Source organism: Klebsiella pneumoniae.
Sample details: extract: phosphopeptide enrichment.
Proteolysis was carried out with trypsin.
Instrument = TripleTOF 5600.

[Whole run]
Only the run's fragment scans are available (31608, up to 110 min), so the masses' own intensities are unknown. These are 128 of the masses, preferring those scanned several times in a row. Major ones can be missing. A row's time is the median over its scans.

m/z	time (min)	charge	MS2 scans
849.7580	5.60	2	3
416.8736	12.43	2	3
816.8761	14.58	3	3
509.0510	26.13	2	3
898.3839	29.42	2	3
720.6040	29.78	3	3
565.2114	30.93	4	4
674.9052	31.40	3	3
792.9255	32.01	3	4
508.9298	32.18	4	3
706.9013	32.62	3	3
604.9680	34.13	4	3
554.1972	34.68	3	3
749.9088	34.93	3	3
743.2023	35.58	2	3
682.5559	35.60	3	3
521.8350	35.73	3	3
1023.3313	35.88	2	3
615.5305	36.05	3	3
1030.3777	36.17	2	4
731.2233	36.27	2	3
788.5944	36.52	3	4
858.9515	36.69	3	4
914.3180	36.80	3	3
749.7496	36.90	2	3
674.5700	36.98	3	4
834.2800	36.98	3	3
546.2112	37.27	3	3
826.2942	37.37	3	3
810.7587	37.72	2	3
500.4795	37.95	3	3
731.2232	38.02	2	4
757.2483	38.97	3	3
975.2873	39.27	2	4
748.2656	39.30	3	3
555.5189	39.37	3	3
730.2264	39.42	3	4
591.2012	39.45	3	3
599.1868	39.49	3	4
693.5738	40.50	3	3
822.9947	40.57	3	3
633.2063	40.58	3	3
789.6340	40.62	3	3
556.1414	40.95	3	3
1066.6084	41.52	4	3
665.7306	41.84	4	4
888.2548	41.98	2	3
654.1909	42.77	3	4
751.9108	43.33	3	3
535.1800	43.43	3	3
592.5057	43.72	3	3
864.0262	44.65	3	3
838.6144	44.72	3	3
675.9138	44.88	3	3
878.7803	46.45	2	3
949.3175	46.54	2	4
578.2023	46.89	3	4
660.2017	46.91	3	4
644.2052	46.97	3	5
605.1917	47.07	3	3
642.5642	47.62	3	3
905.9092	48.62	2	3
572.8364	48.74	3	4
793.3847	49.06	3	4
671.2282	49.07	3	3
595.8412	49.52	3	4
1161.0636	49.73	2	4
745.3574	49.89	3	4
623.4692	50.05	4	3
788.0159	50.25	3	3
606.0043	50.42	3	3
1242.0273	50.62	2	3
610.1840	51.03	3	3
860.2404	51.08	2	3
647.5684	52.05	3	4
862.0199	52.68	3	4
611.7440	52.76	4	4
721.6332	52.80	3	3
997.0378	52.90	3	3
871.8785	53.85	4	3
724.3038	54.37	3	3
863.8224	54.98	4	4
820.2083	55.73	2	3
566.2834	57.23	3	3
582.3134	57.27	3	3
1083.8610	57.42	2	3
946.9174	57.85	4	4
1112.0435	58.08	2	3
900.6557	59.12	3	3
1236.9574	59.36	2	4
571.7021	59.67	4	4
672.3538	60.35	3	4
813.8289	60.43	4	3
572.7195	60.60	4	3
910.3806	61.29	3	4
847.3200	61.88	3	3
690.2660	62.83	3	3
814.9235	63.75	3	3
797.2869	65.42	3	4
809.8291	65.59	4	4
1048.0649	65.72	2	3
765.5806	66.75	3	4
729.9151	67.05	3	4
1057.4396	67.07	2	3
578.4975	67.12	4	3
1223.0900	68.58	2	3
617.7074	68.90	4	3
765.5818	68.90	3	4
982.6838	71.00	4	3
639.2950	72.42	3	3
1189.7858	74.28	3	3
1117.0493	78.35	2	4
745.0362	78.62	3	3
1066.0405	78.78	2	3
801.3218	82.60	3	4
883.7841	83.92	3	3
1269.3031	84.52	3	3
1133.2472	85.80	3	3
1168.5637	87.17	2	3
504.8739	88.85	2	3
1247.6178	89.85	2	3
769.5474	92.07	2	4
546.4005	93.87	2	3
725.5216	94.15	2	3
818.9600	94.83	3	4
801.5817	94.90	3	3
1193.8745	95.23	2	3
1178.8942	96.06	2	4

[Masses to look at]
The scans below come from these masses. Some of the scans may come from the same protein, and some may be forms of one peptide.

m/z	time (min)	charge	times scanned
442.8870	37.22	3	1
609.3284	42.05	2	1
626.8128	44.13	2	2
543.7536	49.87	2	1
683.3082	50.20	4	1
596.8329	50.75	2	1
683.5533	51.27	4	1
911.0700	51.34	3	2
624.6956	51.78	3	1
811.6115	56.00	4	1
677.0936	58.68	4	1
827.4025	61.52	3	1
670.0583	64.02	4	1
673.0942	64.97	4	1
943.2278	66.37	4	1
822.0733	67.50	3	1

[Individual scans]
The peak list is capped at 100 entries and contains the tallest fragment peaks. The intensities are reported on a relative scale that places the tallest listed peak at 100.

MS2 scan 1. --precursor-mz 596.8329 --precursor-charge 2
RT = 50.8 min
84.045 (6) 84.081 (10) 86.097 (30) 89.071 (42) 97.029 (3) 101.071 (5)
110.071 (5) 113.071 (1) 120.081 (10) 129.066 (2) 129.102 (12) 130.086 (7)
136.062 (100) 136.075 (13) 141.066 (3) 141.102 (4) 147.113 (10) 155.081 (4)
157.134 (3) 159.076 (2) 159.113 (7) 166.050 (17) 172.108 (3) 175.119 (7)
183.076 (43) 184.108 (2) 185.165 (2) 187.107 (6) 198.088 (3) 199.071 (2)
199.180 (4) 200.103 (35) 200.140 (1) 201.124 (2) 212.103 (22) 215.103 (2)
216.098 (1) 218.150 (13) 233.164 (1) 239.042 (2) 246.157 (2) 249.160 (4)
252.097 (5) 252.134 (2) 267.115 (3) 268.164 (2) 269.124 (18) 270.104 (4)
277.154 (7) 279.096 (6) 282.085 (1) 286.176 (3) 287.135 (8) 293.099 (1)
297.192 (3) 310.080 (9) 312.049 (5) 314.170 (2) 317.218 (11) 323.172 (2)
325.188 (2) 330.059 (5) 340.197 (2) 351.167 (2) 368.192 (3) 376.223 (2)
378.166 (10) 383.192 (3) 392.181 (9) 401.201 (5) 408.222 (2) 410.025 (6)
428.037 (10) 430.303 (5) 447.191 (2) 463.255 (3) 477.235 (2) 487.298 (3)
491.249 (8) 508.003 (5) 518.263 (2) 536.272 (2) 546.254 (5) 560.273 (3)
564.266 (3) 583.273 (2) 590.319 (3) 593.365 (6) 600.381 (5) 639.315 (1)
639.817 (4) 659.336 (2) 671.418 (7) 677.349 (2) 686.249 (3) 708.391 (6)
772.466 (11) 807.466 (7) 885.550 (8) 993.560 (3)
Interpretation: AQSVVDYLVAK
Posterior probability: 99%
Source protein: Outer membrane protein A (ompA, P24017)
Peak annotations: 147.113 = y1, 218.150 = y2, 317.218 = y3, 430.303 = y4, 593.365 = y5, 708.391 = y6, 807.466 = y7, 993.560 = y9, 200.103 = b2, 287.135 = b3, 129.102 = y1-H2O, 130.086 = y1-NH3, 200.140 = y2-H2O, 201.124 = y2-NH3, 183.076 = b2-NH3, 269.124 = b3-H2O, 368.192 = b4-H2O, 583.273 = b6-NH3, 172.108 = a2, 268.164 = internal SVV-H2O, 286.176 = internal SVV, 314.170 = internal VVD, 376.223 = internal YLV, 378.166 = internal VDY, 392.181 = internal DYL, 401.201 = internal SVVD, 477.235 = internal VVDY, 491.249 = internal VDYL, 84.045 = immonium Q-NH3, 84.081 = immonium K-NH3, 86.097 = immonium L/I, 101.071 = immonium Q, 136.075 = immonium Y

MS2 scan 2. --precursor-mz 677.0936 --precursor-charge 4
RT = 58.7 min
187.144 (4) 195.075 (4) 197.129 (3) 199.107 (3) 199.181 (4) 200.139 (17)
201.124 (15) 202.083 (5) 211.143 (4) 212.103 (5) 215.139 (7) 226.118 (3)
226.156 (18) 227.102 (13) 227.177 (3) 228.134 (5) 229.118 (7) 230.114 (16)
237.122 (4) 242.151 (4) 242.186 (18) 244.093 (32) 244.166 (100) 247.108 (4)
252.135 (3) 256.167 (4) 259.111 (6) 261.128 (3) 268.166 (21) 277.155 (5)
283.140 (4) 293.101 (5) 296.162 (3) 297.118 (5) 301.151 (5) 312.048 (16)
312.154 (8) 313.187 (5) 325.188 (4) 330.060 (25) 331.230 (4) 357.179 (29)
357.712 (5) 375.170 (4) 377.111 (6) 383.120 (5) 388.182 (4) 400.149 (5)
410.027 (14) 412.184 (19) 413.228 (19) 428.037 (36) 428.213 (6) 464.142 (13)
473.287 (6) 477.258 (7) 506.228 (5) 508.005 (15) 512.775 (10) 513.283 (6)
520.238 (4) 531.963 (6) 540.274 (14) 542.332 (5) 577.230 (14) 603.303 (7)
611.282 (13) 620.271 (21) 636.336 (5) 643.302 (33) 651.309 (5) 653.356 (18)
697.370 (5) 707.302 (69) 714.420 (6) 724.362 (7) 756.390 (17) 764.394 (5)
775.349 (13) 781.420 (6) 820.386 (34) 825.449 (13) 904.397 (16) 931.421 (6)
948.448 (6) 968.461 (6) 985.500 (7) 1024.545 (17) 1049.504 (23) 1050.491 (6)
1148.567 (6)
Interpretation: ATLKPEGQQALDQLYTQLSNM(ox)DPK
Posterior probability: 90%
Source protein: Outer membrane protein A (ompA, P24017)
Peak annotations: 244.166 = y2, 506.228 = y4, 620.271 = y5, 707.302 = y6, 820.386 = y7, 948.448 = y8, 1049.504 = y9, 256.167 = b5 2+, 825.449 = b8, 413.228 = b8 2+, 477.258 = b9 2+, 1024.545 = b10, 512.775 = b10 2+, 226.156 = y2-H2O, 643.302 = y6-CH4SO, 756.390 = y7-CH4SO, 931.421 = y8-NH3, 985.500 = y9-CH4SO, 1148.567 = y10-CH4SO, 268.166 = b3-H2O, 313.187 = internal QAL, 357.179 = internal LDQ, 377.111 = internal NM(ox)D, 412.184 = internal PEGQ, 428.213 = internal QALD, 464.142 = internal SNM(ox)D, 520.238 = internal DQLY, 611.282 = internal PEGQQA

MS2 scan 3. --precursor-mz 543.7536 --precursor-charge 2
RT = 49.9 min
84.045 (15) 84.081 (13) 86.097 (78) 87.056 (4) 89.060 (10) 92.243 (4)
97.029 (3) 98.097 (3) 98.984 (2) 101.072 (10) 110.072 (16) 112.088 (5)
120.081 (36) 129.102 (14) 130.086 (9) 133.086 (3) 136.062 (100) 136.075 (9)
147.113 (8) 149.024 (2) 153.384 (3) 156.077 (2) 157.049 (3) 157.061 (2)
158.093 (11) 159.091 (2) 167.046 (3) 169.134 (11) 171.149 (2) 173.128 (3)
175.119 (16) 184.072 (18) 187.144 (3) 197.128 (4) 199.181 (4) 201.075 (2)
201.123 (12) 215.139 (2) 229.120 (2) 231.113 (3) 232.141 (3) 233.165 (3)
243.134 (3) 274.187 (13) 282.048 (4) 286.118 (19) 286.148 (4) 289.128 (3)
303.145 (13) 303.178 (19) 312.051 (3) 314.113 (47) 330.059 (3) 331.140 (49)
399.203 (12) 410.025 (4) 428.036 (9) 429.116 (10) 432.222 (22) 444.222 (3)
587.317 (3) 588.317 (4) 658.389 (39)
Interpretation: S(ph)NFLLEAGR
Posterior probability: 99%
Source protein: Arabinose 5-phosphate isomerase GutQ (gutQ, A0A378BVE4)
Peak annotations: 175.119 = y1, 232.141 = y2, 303.178 = y3, 432.222 = y4, 658.389 = y6, 282.048 = b2, 429.116 = b3, 158.093 = y1-NH3, 286.148 = y3-NH3, 184.072 = b2-H3PO4, 331.140 = b3-H3PO4, 444.222 = b4-H3PO4, 215.139 = internal LE-CO, 243.134 = internal LE, 84.045 = immonium E-H2O, 86.097 = immonium L/I, 87.056 = immonium N, 112.088 = immonium R-NH3, 120.081 = immonium F

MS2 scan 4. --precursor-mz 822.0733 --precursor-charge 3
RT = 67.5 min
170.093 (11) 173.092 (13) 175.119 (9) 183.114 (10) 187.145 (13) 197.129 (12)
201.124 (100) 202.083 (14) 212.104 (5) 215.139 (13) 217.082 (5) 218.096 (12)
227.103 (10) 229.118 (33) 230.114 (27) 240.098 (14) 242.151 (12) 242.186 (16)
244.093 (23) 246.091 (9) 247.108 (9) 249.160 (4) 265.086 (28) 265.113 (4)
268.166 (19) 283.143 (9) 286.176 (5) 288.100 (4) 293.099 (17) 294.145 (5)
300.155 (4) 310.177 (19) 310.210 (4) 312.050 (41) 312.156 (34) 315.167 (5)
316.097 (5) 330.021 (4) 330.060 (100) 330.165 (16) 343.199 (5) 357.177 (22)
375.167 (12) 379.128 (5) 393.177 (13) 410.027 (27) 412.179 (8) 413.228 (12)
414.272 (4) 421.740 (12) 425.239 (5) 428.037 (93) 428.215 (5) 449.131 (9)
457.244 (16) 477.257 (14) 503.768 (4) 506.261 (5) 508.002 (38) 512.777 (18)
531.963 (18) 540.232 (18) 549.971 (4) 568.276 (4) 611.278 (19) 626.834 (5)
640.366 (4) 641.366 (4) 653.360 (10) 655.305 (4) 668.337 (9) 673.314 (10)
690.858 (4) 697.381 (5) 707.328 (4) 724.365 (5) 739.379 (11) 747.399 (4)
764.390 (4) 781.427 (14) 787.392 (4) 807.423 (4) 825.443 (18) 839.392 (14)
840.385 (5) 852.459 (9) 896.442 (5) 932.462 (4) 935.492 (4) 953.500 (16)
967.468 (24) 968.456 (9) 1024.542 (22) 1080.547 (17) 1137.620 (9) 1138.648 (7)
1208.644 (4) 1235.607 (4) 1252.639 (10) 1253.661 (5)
Compared with scan 2, this peptide measures about 241.15 Da lighter. Recurring here: that scan's b8, b8 2+, b9 2+, b10 and b10 2+. Shifted by that mass: scan 2's y4 to 265.086 (y2 here), y5 to 379.128 (y3 here).
Interpretation: ATLKPEGQQALDQLYTQLSNMD
Posterior probability: 99%
Source protein: Outer membrane protein A (ompA, P24017)
Peak annotations: 265.086 = y2, 379.128 = y3, 173.092 = b2, 286.176 = b3, 414.272 = b4, 640.366 = b6, 697.381 = b7, 825.443 = b8, 413.228 = b8 2+, 953.500 = b9, 477.257 = b9 2+, 1024.542 = b10, 512.777 = b10 2+, 1137.620 = b11, 1252.639 = b12, 626.834 = b12 2+, 690.858 = b13 2+, 747.399 = b14 2+, 449.131 = y4-NH3, 268.166 = b3-H2O, 807.423 = b8-H2O, 935.492 = b9-H2O, 503.768 = b10-H2O 2+, 1235.607 = b12-NH3

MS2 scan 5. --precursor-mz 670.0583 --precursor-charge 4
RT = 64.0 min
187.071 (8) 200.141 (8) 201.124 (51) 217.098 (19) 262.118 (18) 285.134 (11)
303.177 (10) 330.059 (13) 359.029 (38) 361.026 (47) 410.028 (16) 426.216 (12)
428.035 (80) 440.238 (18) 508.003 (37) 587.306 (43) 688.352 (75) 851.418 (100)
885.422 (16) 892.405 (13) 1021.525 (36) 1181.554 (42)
Interpretation: FNTGEAVHFFC(cam)SVC(cam)GIYTFHQR
Posterior probability: 90%
Source protein: GFA family protein (H7U16_14805, A0A7X1HTZ1)
Peak annotations: 303.177 = y2, 440.238 = y3, 587.306 = y4, 688.352 = y5, 851.418 = y6, 426.216 = y6 2+, 1021.525 = y8, 1181.554 = y9, 262.118 = b2, 187.071 = internal GE, 285.134 = internal HF

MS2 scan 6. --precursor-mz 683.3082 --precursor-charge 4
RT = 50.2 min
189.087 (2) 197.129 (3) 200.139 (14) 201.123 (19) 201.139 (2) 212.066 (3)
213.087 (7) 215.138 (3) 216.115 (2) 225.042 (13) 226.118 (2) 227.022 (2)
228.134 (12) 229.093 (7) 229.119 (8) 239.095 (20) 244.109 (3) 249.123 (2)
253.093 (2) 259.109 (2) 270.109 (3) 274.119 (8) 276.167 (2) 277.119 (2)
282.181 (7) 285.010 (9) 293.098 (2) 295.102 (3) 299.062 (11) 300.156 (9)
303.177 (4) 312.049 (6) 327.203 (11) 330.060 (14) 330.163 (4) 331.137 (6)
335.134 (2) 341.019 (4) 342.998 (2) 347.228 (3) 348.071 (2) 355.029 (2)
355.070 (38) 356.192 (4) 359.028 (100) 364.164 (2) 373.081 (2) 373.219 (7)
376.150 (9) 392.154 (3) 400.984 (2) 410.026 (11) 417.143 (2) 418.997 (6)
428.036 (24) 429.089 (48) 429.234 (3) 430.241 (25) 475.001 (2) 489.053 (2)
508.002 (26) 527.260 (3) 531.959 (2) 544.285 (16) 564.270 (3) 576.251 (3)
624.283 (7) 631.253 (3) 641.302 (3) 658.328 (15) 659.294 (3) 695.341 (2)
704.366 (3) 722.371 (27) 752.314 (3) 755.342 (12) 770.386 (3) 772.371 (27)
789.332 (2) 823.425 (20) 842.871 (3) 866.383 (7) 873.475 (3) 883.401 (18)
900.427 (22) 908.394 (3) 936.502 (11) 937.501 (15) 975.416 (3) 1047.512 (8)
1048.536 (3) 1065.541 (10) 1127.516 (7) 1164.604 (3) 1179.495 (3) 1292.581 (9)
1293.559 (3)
Interpretation: LGWSQYHDTGFYGNGFQNNNGPTR
Posterior probability: 90%
Source protein: Outer membrane protein A (ompA, P24017)
Peak annotations: 276.167 = y2, 373.219 = y3, 430.241 = y4, 544.285 = y5, 658.328 = y6, 772.371 = y7, 900.427 = y8, 1292.581 = b11, 1179.495 = b21 2+, 356.192 = y3-NH3, 527.260 = y5-NH3, 641.302 = y6-NH3, 755.342 = y7-NH3, 883.401 = y8-NH3, 229.093 = internal GNG, 335.134 = internal YGN, 392.154 = internal YGNG

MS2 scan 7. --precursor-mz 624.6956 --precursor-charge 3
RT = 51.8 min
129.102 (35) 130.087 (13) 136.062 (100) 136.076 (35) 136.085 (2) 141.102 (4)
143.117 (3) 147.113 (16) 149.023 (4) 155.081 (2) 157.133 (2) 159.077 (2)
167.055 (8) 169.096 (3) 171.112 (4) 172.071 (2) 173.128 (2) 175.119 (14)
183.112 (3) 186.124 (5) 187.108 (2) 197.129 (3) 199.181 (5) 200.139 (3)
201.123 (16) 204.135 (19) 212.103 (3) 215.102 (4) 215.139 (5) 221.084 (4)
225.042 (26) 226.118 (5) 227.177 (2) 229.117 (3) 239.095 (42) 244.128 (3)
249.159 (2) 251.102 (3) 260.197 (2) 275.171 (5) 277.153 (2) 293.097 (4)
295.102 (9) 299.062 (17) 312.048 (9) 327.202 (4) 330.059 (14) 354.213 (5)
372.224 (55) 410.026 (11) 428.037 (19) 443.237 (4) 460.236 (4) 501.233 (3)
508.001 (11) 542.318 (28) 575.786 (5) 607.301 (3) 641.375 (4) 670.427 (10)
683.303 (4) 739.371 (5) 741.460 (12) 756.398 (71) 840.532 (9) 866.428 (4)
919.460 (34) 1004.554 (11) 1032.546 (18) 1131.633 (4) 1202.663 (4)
Interpretation: RAQSVVDYLVAKGIPAGK
Posterior probability: 99%
Source protein: Outer membrane protein A (ompA, P24017)
Peak annotations: 147.113 = y1, 204.135 = y2, 275.171 = y3, 372.224 = y4, 670.427 = y7, 741.460 = y8, 840.532 = y9, 443.237 = b4, 641.375 = b6, 756.398 = b7, 919.460 = b8, 460.236 = b8 2+, 1032.546 = b9, 1202.663 = b11, 129.102 = y1-H2O, 130.087 = y1-NH3, 186.124 = y2-H2O, 187.108 = y2-NH3, 354.213 = y4-H2O, 327.202 = y7-NH3 2+, 739.371 = b7-NH3, 1004.554 = a9, 141.102 = internal PA-CO, 143.117 = internal VA-CO, 169.096 = internal PA, 171.112 = internal VA, 200.139 = internal AK, 215.102 = internal VD, 226.118 = internal PAG, 249.159 = internal YL-CO, 277.153 = internal YL, 136.076 = immonium Y

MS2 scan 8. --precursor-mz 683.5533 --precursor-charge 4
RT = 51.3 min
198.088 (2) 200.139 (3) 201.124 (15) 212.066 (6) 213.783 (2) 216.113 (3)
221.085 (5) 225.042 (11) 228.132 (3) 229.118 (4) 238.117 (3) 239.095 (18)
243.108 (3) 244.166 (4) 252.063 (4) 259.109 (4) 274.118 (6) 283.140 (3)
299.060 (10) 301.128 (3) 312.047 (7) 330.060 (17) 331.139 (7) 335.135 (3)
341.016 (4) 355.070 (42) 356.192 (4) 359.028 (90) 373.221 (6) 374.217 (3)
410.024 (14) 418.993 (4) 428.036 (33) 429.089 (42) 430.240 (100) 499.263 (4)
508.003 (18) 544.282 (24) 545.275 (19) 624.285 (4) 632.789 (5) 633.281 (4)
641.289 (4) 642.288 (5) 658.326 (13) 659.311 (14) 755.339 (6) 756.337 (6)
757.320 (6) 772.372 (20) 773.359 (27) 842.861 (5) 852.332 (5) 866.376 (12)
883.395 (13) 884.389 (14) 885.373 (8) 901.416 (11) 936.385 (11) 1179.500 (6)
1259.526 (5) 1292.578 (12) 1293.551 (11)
Interpretation: LGWSQYHDTGFYGNGFQNNN(deam)GPTR
Posterior probability: 45%
Lower-ranked matches: LGWSQYHDTGFYGNGFQN(deam)NNGPTR 20%; LGWSQYHDTGFYGNGFQNN(deam)NGPTR 10%; LGWSQYHDTGFYGN(deam)GFQNNNGPTR 10%; something else 15%
The peaks do not settle the modification site.
Source protein: Outer membrane protein A (ompA, P24017), if the peptide is right
Peak annotations (top candidate): 373.221 = y3, 430.240 = y4, 545.275 = y5, 659.311 = y6, 773.359 = y7, 901.416 = y8, 1292.578 = b11, 356.192 = y3-NH3, 642.288 = y6-NH3, 755.339 = y7-H2O, 756.337 = y7-NH3, 883.395 = y8-H2O, 884.389 = y8-NH3, 1259.526 = y12-NH3, 1179.500 = y21-NH3 2+, 331.139 = internal GWS, 335.135 = internal YGN

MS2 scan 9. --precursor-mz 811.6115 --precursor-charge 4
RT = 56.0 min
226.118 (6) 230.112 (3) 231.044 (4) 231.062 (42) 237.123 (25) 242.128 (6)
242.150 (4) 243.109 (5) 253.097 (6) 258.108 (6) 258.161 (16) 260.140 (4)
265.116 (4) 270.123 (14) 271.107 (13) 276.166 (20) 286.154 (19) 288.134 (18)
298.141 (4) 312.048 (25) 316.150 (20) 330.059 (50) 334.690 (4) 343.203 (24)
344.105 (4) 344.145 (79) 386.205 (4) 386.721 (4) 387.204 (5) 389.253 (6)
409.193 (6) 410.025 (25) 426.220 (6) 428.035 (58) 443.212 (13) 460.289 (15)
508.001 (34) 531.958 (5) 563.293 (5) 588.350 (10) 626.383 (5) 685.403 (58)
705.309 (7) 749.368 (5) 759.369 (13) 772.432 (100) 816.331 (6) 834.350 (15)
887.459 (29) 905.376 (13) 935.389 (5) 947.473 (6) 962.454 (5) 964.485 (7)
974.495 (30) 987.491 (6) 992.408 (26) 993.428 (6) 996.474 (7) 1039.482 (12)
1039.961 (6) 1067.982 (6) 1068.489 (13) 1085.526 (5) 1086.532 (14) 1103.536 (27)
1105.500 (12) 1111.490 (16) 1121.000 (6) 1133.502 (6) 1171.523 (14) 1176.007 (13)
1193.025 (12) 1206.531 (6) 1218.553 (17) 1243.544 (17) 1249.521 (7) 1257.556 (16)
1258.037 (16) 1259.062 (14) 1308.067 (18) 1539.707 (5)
Interpretation: DDIVWTYSGVRPLC(gsh)DDESDSPQAITR
Posterior probability: 80%
Lower-ranked matches: something else 20%
Source protein: Glycerol-3-phosphate dehydrogenase (glpD, A0A377Y1G0), if the peptide is right
Peak annotations: 276.166 = y2, 389.253 = y3, 460.289 = y4, 588.350 = y5, 685.403 = y6, 343.203 = y6 2+, 772.432 = y7, 386.721 = y7 2+, 887.459 = y8, 974.495 = y9, 1103.536 = y10, 1218.553 = y11, 1176.007 = y19 2+, 1257.556 = y20 2+, 1308.067 = y21 2+, 231.062 = b2, 344.145 = b3, 443.212 = b4, 258.161 = y2-H2O, 334.690 = y6-NH3 2+, 1085.526 = y10-H2O, 316.150 = a3, 226.118 = internal PQ, 237.123 = internal TY-CO, 260.140 = internal WT-CO, 265.116 = internal TY, 270.123 = internal WT-H2O, 286.154 = internal VW, 288.134 = internal WT, 387.204 = internal VWT

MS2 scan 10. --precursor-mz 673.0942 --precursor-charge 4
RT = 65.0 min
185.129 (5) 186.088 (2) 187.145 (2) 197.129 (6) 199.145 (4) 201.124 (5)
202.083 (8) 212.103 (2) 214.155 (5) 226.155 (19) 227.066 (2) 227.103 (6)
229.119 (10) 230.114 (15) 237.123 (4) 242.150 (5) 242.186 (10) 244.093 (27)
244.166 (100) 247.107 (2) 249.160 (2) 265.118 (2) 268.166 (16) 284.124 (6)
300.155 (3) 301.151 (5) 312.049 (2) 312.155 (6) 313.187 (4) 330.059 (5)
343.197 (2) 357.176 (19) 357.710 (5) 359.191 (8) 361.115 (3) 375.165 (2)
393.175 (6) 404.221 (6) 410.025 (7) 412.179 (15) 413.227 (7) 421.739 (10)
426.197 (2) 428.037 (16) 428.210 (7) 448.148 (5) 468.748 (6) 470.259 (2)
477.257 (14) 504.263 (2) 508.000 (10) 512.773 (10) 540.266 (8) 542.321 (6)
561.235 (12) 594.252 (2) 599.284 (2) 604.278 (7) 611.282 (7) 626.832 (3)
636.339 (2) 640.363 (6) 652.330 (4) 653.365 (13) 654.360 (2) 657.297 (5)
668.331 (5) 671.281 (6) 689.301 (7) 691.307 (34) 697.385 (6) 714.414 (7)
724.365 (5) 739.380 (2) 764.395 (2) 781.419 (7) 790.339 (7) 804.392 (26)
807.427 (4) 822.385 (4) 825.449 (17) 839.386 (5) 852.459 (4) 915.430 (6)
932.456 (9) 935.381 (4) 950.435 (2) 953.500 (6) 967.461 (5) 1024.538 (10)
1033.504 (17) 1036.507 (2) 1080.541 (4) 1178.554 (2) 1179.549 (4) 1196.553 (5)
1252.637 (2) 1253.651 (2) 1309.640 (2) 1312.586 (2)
Compared with scan 2, the neutral mass is about 16.00 Da lighter. Recurring here: scan 2's b8, b8 2+, b9 2+, b10, b10 2+ and y2. Moved by the same mass: scan 2's y5 to 604.278, y6 to 691.307, y7 to 804.392, y8 to 932.456, y9 to 1033.504.
Interpretation: ATLKPEGQQALDQLYTQLSNMDPK
Posterior probability: 99%
Source protein: Outer membrane protein A (ompA, P24017)
Peak annotations: 244.166 = y2, 359.191 = y3, 604.278 = y5, 691.307 = y6, 804.392 = y7, 932.456 = y8, 1033.504 = y9, 1196.553 = y10, 1309.640 = y11, 640.363 = b6, 697.385 = b7, 825.449 = b8, 413.227 = b8 2+, 953.500 = b9, 477.257 = b9 2+, 1024.538 = b10, 512.773 = b10 2+, 1252.637 = b12, 626.832 = b12 2+, 226.155 = y2-H2O, 915.430 = y8-NH3, 1178.554 = y10-H2O, 1179.549 = y10-NH3, 268.166 = b3-H2O, 807.427 = b8-H2O, 404.221 = b8-H2O 2+, 468.748 = b9-NH3 2+, 504.263 = b10-NH3 2+, 185.129 = internal AL, 186.088 = internal GQ, 201.124 = internal LS, 202.083 = internal SN, 212.103 = internal TQ-H2O, 214.155 = internal QL-CO, 227.103 = internal PE, 229.119 = internal LD, 230.114 = internal TQ, 237.123 = internal YT-CO, 242.150 = internal QL, 242.186 = internal LK, 244.093 = internal DQ, 247.107 = internal YT-H2O, 265.118 = internal YT, 284.124 = internal PEG, 300.155 = internal ALD, 313.187 = internal QAL, 343.197 = internal TQL, 357.176 = internal LDQ, 361.115 = internal NMD, 375.165 = internal YTQ-H2O, 393.175 = internal YTQ, 412.179 = internal PEGQ, 428.210 = internal QALD, 448.148 = internal SNMD, 470.259 = internal LDQL, 611.282 = internal PEGQQA, 1253.651 = b12 M+1

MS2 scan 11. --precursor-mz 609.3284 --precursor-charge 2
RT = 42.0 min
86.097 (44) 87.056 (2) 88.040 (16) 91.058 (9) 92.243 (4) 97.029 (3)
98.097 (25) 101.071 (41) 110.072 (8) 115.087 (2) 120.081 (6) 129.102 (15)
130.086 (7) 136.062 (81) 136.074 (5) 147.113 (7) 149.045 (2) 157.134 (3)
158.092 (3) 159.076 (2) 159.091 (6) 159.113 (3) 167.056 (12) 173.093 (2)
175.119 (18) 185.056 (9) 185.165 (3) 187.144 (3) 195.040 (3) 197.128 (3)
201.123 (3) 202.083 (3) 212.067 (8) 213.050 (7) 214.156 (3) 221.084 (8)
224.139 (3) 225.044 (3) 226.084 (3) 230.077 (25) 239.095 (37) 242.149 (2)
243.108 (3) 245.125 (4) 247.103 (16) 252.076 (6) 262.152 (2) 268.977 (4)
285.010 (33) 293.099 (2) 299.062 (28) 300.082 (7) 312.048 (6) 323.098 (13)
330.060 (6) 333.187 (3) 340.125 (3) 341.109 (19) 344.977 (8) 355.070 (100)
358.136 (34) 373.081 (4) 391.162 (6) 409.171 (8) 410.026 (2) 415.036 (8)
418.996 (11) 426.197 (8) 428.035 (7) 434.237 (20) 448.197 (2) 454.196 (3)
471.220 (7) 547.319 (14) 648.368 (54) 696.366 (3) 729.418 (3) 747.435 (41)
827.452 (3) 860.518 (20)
Interpretation: DNQLVTLTASR
Posterior probability: 99%
Source protein: Lipoprotein (KPZU09_34950, A0A919LTC9)
Peak annotations: 175.119 = y1, 262.152 = y2, 333.187 = y3, 434.237 = y4, 547.319 = y5, 648.368 = y6, 747.435 = y7, 860.518 = y8, 230.077 = b2, 358.136 = b3, 471.220 = b4, 158.092 = y1-NH3, 245.125 = y2-NH3, 729.418 = y7-H2O, 212.067 = b2-H2O, 213.050 = b2-NH3, 340.125 = b3-H2O, 341.109 = b3-NH3, 454.196 = b4-NH3, 88.040 = a1, 202.083 = a2, 86.097 = immonium L/I, 87.056 = immonium N, 101.071 = immonium Q

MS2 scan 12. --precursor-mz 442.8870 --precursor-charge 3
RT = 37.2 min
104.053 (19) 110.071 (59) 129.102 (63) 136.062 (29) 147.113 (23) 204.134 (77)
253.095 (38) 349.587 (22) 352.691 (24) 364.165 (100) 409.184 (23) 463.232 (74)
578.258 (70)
Interpretation: VGHDLNLDVC(cam)GK
Posterior probability: 99%
Source protein: Large ribosomal subunit protein bL31 (rpmE, A6TGC6)
Peak annotations: 147.113 = y1, 204.134 = y2, 364.165 = y3, 463.232 = y4, 578.258 = y5, 409.184 = b4, 129.102 = a2, 253.095 = internal HD, 110.071 = immonium H

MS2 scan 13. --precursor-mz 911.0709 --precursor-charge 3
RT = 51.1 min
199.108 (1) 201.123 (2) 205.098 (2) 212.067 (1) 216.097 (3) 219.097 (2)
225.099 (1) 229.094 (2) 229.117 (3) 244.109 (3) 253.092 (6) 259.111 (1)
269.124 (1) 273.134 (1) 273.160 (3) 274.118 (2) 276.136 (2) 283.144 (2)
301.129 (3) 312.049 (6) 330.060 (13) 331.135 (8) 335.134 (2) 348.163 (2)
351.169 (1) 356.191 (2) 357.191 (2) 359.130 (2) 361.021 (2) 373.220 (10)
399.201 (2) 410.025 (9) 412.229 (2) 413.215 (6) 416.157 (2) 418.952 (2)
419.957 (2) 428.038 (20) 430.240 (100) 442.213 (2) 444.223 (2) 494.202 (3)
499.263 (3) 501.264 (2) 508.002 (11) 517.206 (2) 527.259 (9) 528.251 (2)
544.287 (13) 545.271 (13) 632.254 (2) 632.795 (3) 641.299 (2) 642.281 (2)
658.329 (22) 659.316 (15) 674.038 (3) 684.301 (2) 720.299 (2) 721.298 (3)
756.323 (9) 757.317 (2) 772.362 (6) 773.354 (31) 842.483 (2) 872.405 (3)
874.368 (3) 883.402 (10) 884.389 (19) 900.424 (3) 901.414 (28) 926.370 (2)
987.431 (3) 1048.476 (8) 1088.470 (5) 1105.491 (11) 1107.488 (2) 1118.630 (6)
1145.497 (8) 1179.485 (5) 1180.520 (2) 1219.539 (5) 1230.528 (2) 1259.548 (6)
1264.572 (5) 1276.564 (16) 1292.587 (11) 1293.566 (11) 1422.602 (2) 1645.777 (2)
Compared with scan 6, the neutral mass is about 0.99 Da heavier. Recurring here: that scan's b11, y3 and y4. Moved by the same mass: that scan's y5 to 545.271, y6 to 659.316, y7 to 773.354, y8 to 901.414.
Interpretation: LGWSQYHDTGFYGNGFQNNN(deam)GPTR
Posterior probability: 90%
Lower-ranked matches: LGWSQYHDTGFYGNGFQN(deam)NNGPTR 5%; LGWSQYHDTGFYGNGFQNN(deam)NGPTR 5%
The peaks do not settle the modification site.
Source protein: Outer membrane protein A (ompA, P24017)
Peak annotations (top candidate): 373.220 = y3, 430.240 = y4, 545.271 = y5, 273.134 = y5 2+, 659.316 = y6, 773.354 = y7, 901.414 = y8, 1048.476 = y9, 1105.491 = y10, 1219.539 = y11, 1276.564 = y12, 357.191 = b3, 444.223 = b4, 872.405 = b7, 987.431 = b8, 1088.470 = b9, 1145.497 = b10, 1292.587 = b11, 356.191 = y3-NH3, 412.229 = y4-H2O, 413.215 = y4-NH3, 527.259 = y5-H2O, 641.299 = y6-H2O, 642.281 = y6-NH3, 756.323 = y7-NH3, 883.402 = y8-H2O, 884.389 = y8-NH3, 1259.548 = y12-NH3, 1422.602 = y13-NH3, 1179.485 = y21-NH3 2+, 1264.572 = a11, 199.108 = internal PT, 205.098 = internal GF, 216.097 = internal SQ, 225.099 = internal HD-CO, 229.094 = internal NN, 244.109 = internal GW, 253.092 = internal HD, 274.118 = internal WS, 276.136 = internal FQ, 301.129 = internal YH, 335.134 = internal YGN, 416.157 = internal YHD, 517.206 = internal YHDT

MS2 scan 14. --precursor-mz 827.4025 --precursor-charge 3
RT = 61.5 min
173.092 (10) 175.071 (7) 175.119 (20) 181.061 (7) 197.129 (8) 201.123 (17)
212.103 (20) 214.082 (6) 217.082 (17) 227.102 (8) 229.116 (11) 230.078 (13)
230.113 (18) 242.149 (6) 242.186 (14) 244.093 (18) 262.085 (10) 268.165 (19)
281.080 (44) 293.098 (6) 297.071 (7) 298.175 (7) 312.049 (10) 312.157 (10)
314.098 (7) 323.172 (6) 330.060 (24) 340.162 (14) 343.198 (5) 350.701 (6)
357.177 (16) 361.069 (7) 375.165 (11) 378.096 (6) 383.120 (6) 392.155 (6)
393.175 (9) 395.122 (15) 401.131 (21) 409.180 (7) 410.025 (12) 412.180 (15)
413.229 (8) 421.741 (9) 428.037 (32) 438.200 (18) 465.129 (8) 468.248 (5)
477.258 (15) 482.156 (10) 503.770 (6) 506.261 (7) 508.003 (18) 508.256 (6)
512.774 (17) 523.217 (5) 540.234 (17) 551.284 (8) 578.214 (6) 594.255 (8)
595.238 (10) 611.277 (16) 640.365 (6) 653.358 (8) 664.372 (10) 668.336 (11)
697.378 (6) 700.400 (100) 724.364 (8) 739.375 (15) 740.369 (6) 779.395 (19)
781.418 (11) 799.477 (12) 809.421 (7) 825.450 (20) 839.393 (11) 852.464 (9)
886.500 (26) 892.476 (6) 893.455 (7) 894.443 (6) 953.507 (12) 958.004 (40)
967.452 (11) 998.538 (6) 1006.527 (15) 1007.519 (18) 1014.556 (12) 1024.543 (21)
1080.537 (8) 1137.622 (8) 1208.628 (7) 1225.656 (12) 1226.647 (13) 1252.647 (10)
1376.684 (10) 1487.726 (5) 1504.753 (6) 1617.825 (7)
Relative to scan 4, this peptide measures about 15.99 Da heavier. Shared peaks include scan 4's b8, b8 2+, b9, b9 2+, b10, b10 2+, b11 and b12. Shifted by that mass: that scan's y2 to 281.080, y3 to 395.122.
Interpretation: ATLKPEGQQALDQLYTQLSNM(ox)D
Posterior probability: 99%
Source protein: Outer membrane protein A (ompA, P24017)
Peak annotations: 281.080 = y2, 395.122 = y3, 482.156 = y4, 595.238 = y5, 173.092 = b2, 640.365 = b6, 697.378 = b7, 825.450 = b8, 413.229 = b8 2+, 953.507 = b9, 477.258 = b9 2+, 1024.543 = b10, 512.774 = b10 2+, 1137.622 = b11, 1252.647 = b12, 217.082 = y2-CH4SO, 378.096 = y3-NH3, 465.129 = y4-NH3, 578.214 = y5-NH3, 268.165 = b3-H2O, 468.248 = b9-H2O 2+, 1006.527 = b10-H2O, 1007.519 = b10-NH3, 503.770 = b10-H2O 2+, 343.198 = internal TQL, 357.177 = internal LDQ, 375.165 = internal YTQ-H2O, 393.175 = internal YTQ, 412.180 = internal PEGQ, 506.261 = internal QLYT, 611.277 = internal PEGQQA

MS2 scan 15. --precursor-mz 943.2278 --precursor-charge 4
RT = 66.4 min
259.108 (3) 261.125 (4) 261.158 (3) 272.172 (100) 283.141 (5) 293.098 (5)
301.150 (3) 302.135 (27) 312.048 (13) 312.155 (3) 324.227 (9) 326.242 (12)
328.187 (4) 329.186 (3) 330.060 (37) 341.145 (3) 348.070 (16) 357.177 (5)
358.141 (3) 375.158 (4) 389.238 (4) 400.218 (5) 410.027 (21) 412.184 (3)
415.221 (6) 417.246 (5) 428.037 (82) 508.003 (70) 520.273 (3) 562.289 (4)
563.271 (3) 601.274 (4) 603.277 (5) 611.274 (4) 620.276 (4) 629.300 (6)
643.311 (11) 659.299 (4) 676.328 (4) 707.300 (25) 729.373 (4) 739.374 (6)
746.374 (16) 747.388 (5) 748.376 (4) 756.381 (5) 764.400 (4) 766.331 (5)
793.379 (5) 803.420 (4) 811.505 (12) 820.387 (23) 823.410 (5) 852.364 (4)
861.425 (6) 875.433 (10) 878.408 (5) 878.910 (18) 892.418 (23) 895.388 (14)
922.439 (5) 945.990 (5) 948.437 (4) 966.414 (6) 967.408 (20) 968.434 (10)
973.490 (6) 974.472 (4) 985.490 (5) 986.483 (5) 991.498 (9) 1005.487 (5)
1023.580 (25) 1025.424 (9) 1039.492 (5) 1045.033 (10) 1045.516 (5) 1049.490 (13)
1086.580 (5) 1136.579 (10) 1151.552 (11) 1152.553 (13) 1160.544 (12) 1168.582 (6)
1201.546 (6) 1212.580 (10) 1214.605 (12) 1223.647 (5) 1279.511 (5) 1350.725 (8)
Relative to scan 2, this peptide measures about 1064.54 Da heavier. Recurring here: scan 2's y5, y6, y7, y8 and y9. Moved by the same mass, divided by the ion's charge: that scan's b10 2+ to 1045.033 (b19 2+ here).
Interpretation: SDVLFNFNKATLKPEGQQALDQLYTQLSNM(ox)DPK
Posterior probability: 90%
Source protein: Outer membrane protein A (ompA, P24017)
Peak annotations: 620.276 = y5, 707.300 = y6, 820.387 = y7, 948.437 = y8, 1049.490 = y9, 1212.580 = y10, 302.135 = b3, 415.221 = b4, 562.289 = b5, 676.328 = b6, 823.410 = b7, 1136.579 = b10, 1350.725 = b12, 1045.033 = b19 2+, 659.299 = b6-NH3, 1214.605 = b22-NH3 2+

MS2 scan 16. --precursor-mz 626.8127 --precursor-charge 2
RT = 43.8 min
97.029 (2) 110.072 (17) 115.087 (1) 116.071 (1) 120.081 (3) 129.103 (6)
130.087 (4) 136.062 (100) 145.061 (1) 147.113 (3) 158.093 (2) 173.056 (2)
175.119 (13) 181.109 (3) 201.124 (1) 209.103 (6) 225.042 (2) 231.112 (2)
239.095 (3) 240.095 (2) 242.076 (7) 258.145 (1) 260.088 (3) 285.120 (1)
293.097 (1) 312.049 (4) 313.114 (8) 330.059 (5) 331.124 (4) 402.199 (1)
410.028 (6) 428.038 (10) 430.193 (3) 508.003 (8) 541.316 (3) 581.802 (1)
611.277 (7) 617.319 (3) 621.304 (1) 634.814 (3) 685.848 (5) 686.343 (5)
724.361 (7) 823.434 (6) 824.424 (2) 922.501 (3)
Interpretation: DGSAVVLGYTDR
Posterior probability: 99%
Source protein: Outer membrane protein A (ompA, P24017)
Peak annotations: 175.119 = y1, 611.277 = y5, 724.361 = y6, 823.434 = y7, 922.501 = y8, 173.056 = b2, 260.088 = b3, 331.124 = b4, 430.193 = b5, 158.093 = y1-NH3, 242.076 = b3-H2O, 313.114 = b4-H2O, 145.061 = a2, 402.199 = a5, 258.145 = internal SAV

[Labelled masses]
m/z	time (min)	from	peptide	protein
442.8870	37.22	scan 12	VGHDLNLDVC(cam)GK	rpmE
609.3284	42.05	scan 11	DNQLVTLTASR	Lipoprotein (A0A919LTC9)
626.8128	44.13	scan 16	DGSAVVLGYTDR	ompA
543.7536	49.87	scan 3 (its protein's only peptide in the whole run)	S(ph)NFLLEAGR	gutQ (rests on one peptide)
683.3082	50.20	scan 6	LGWSQYHDTGFYGNGFQNNNGPTR	ompA
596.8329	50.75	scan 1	AQSVVDYLVAK	ompA
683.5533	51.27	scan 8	LGWSQYHDTGFYGNGFQNNN(deam)GPTR (only a guess)	ompA, if the peptide is right
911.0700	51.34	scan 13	LGWSQYHDTGFYGNGFQNNN(deam)GPTR (site uncertain)	ompA
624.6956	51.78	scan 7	RAQSVVDYLVAKGIPAGK	ompA
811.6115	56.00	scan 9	DDIVWTYSGVRPLC(gsh)DDESDSPQAITR (uncertain)	glpD, if the peptide is right
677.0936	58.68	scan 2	ATLKPEGQQALDQLYTQLSNM(ox)DPK	ompA
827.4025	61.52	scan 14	ATLKPEGQQALDQLYTQLSNM(ox)D	ompA
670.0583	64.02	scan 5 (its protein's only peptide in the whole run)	FNTGEAVHFFC(cam)SVC(cam)GIYTFHQR	GFA family protein (A0A7X1HTZ1) (rests on one peptide)
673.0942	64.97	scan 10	ATLKPEGQQALDQLYTQLSNMDPK	ompA
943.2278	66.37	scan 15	SDVLFNFNKATLKPEGQQALDQLYTQLSNM(ox)DPK	ompA
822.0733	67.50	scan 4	ATLKPEGQQALDQLYTQLSNMD	ompA

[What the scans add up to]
- Scans 1, 2, 4, 6, 7, 10, 13, 14, 15 and 16: 7 peptides of Outer membrane protein A (ompA, P24017). These scans cover residues 22-45, 217-261 and 275-292 of its 344 residues. Scan 8 may belong here too.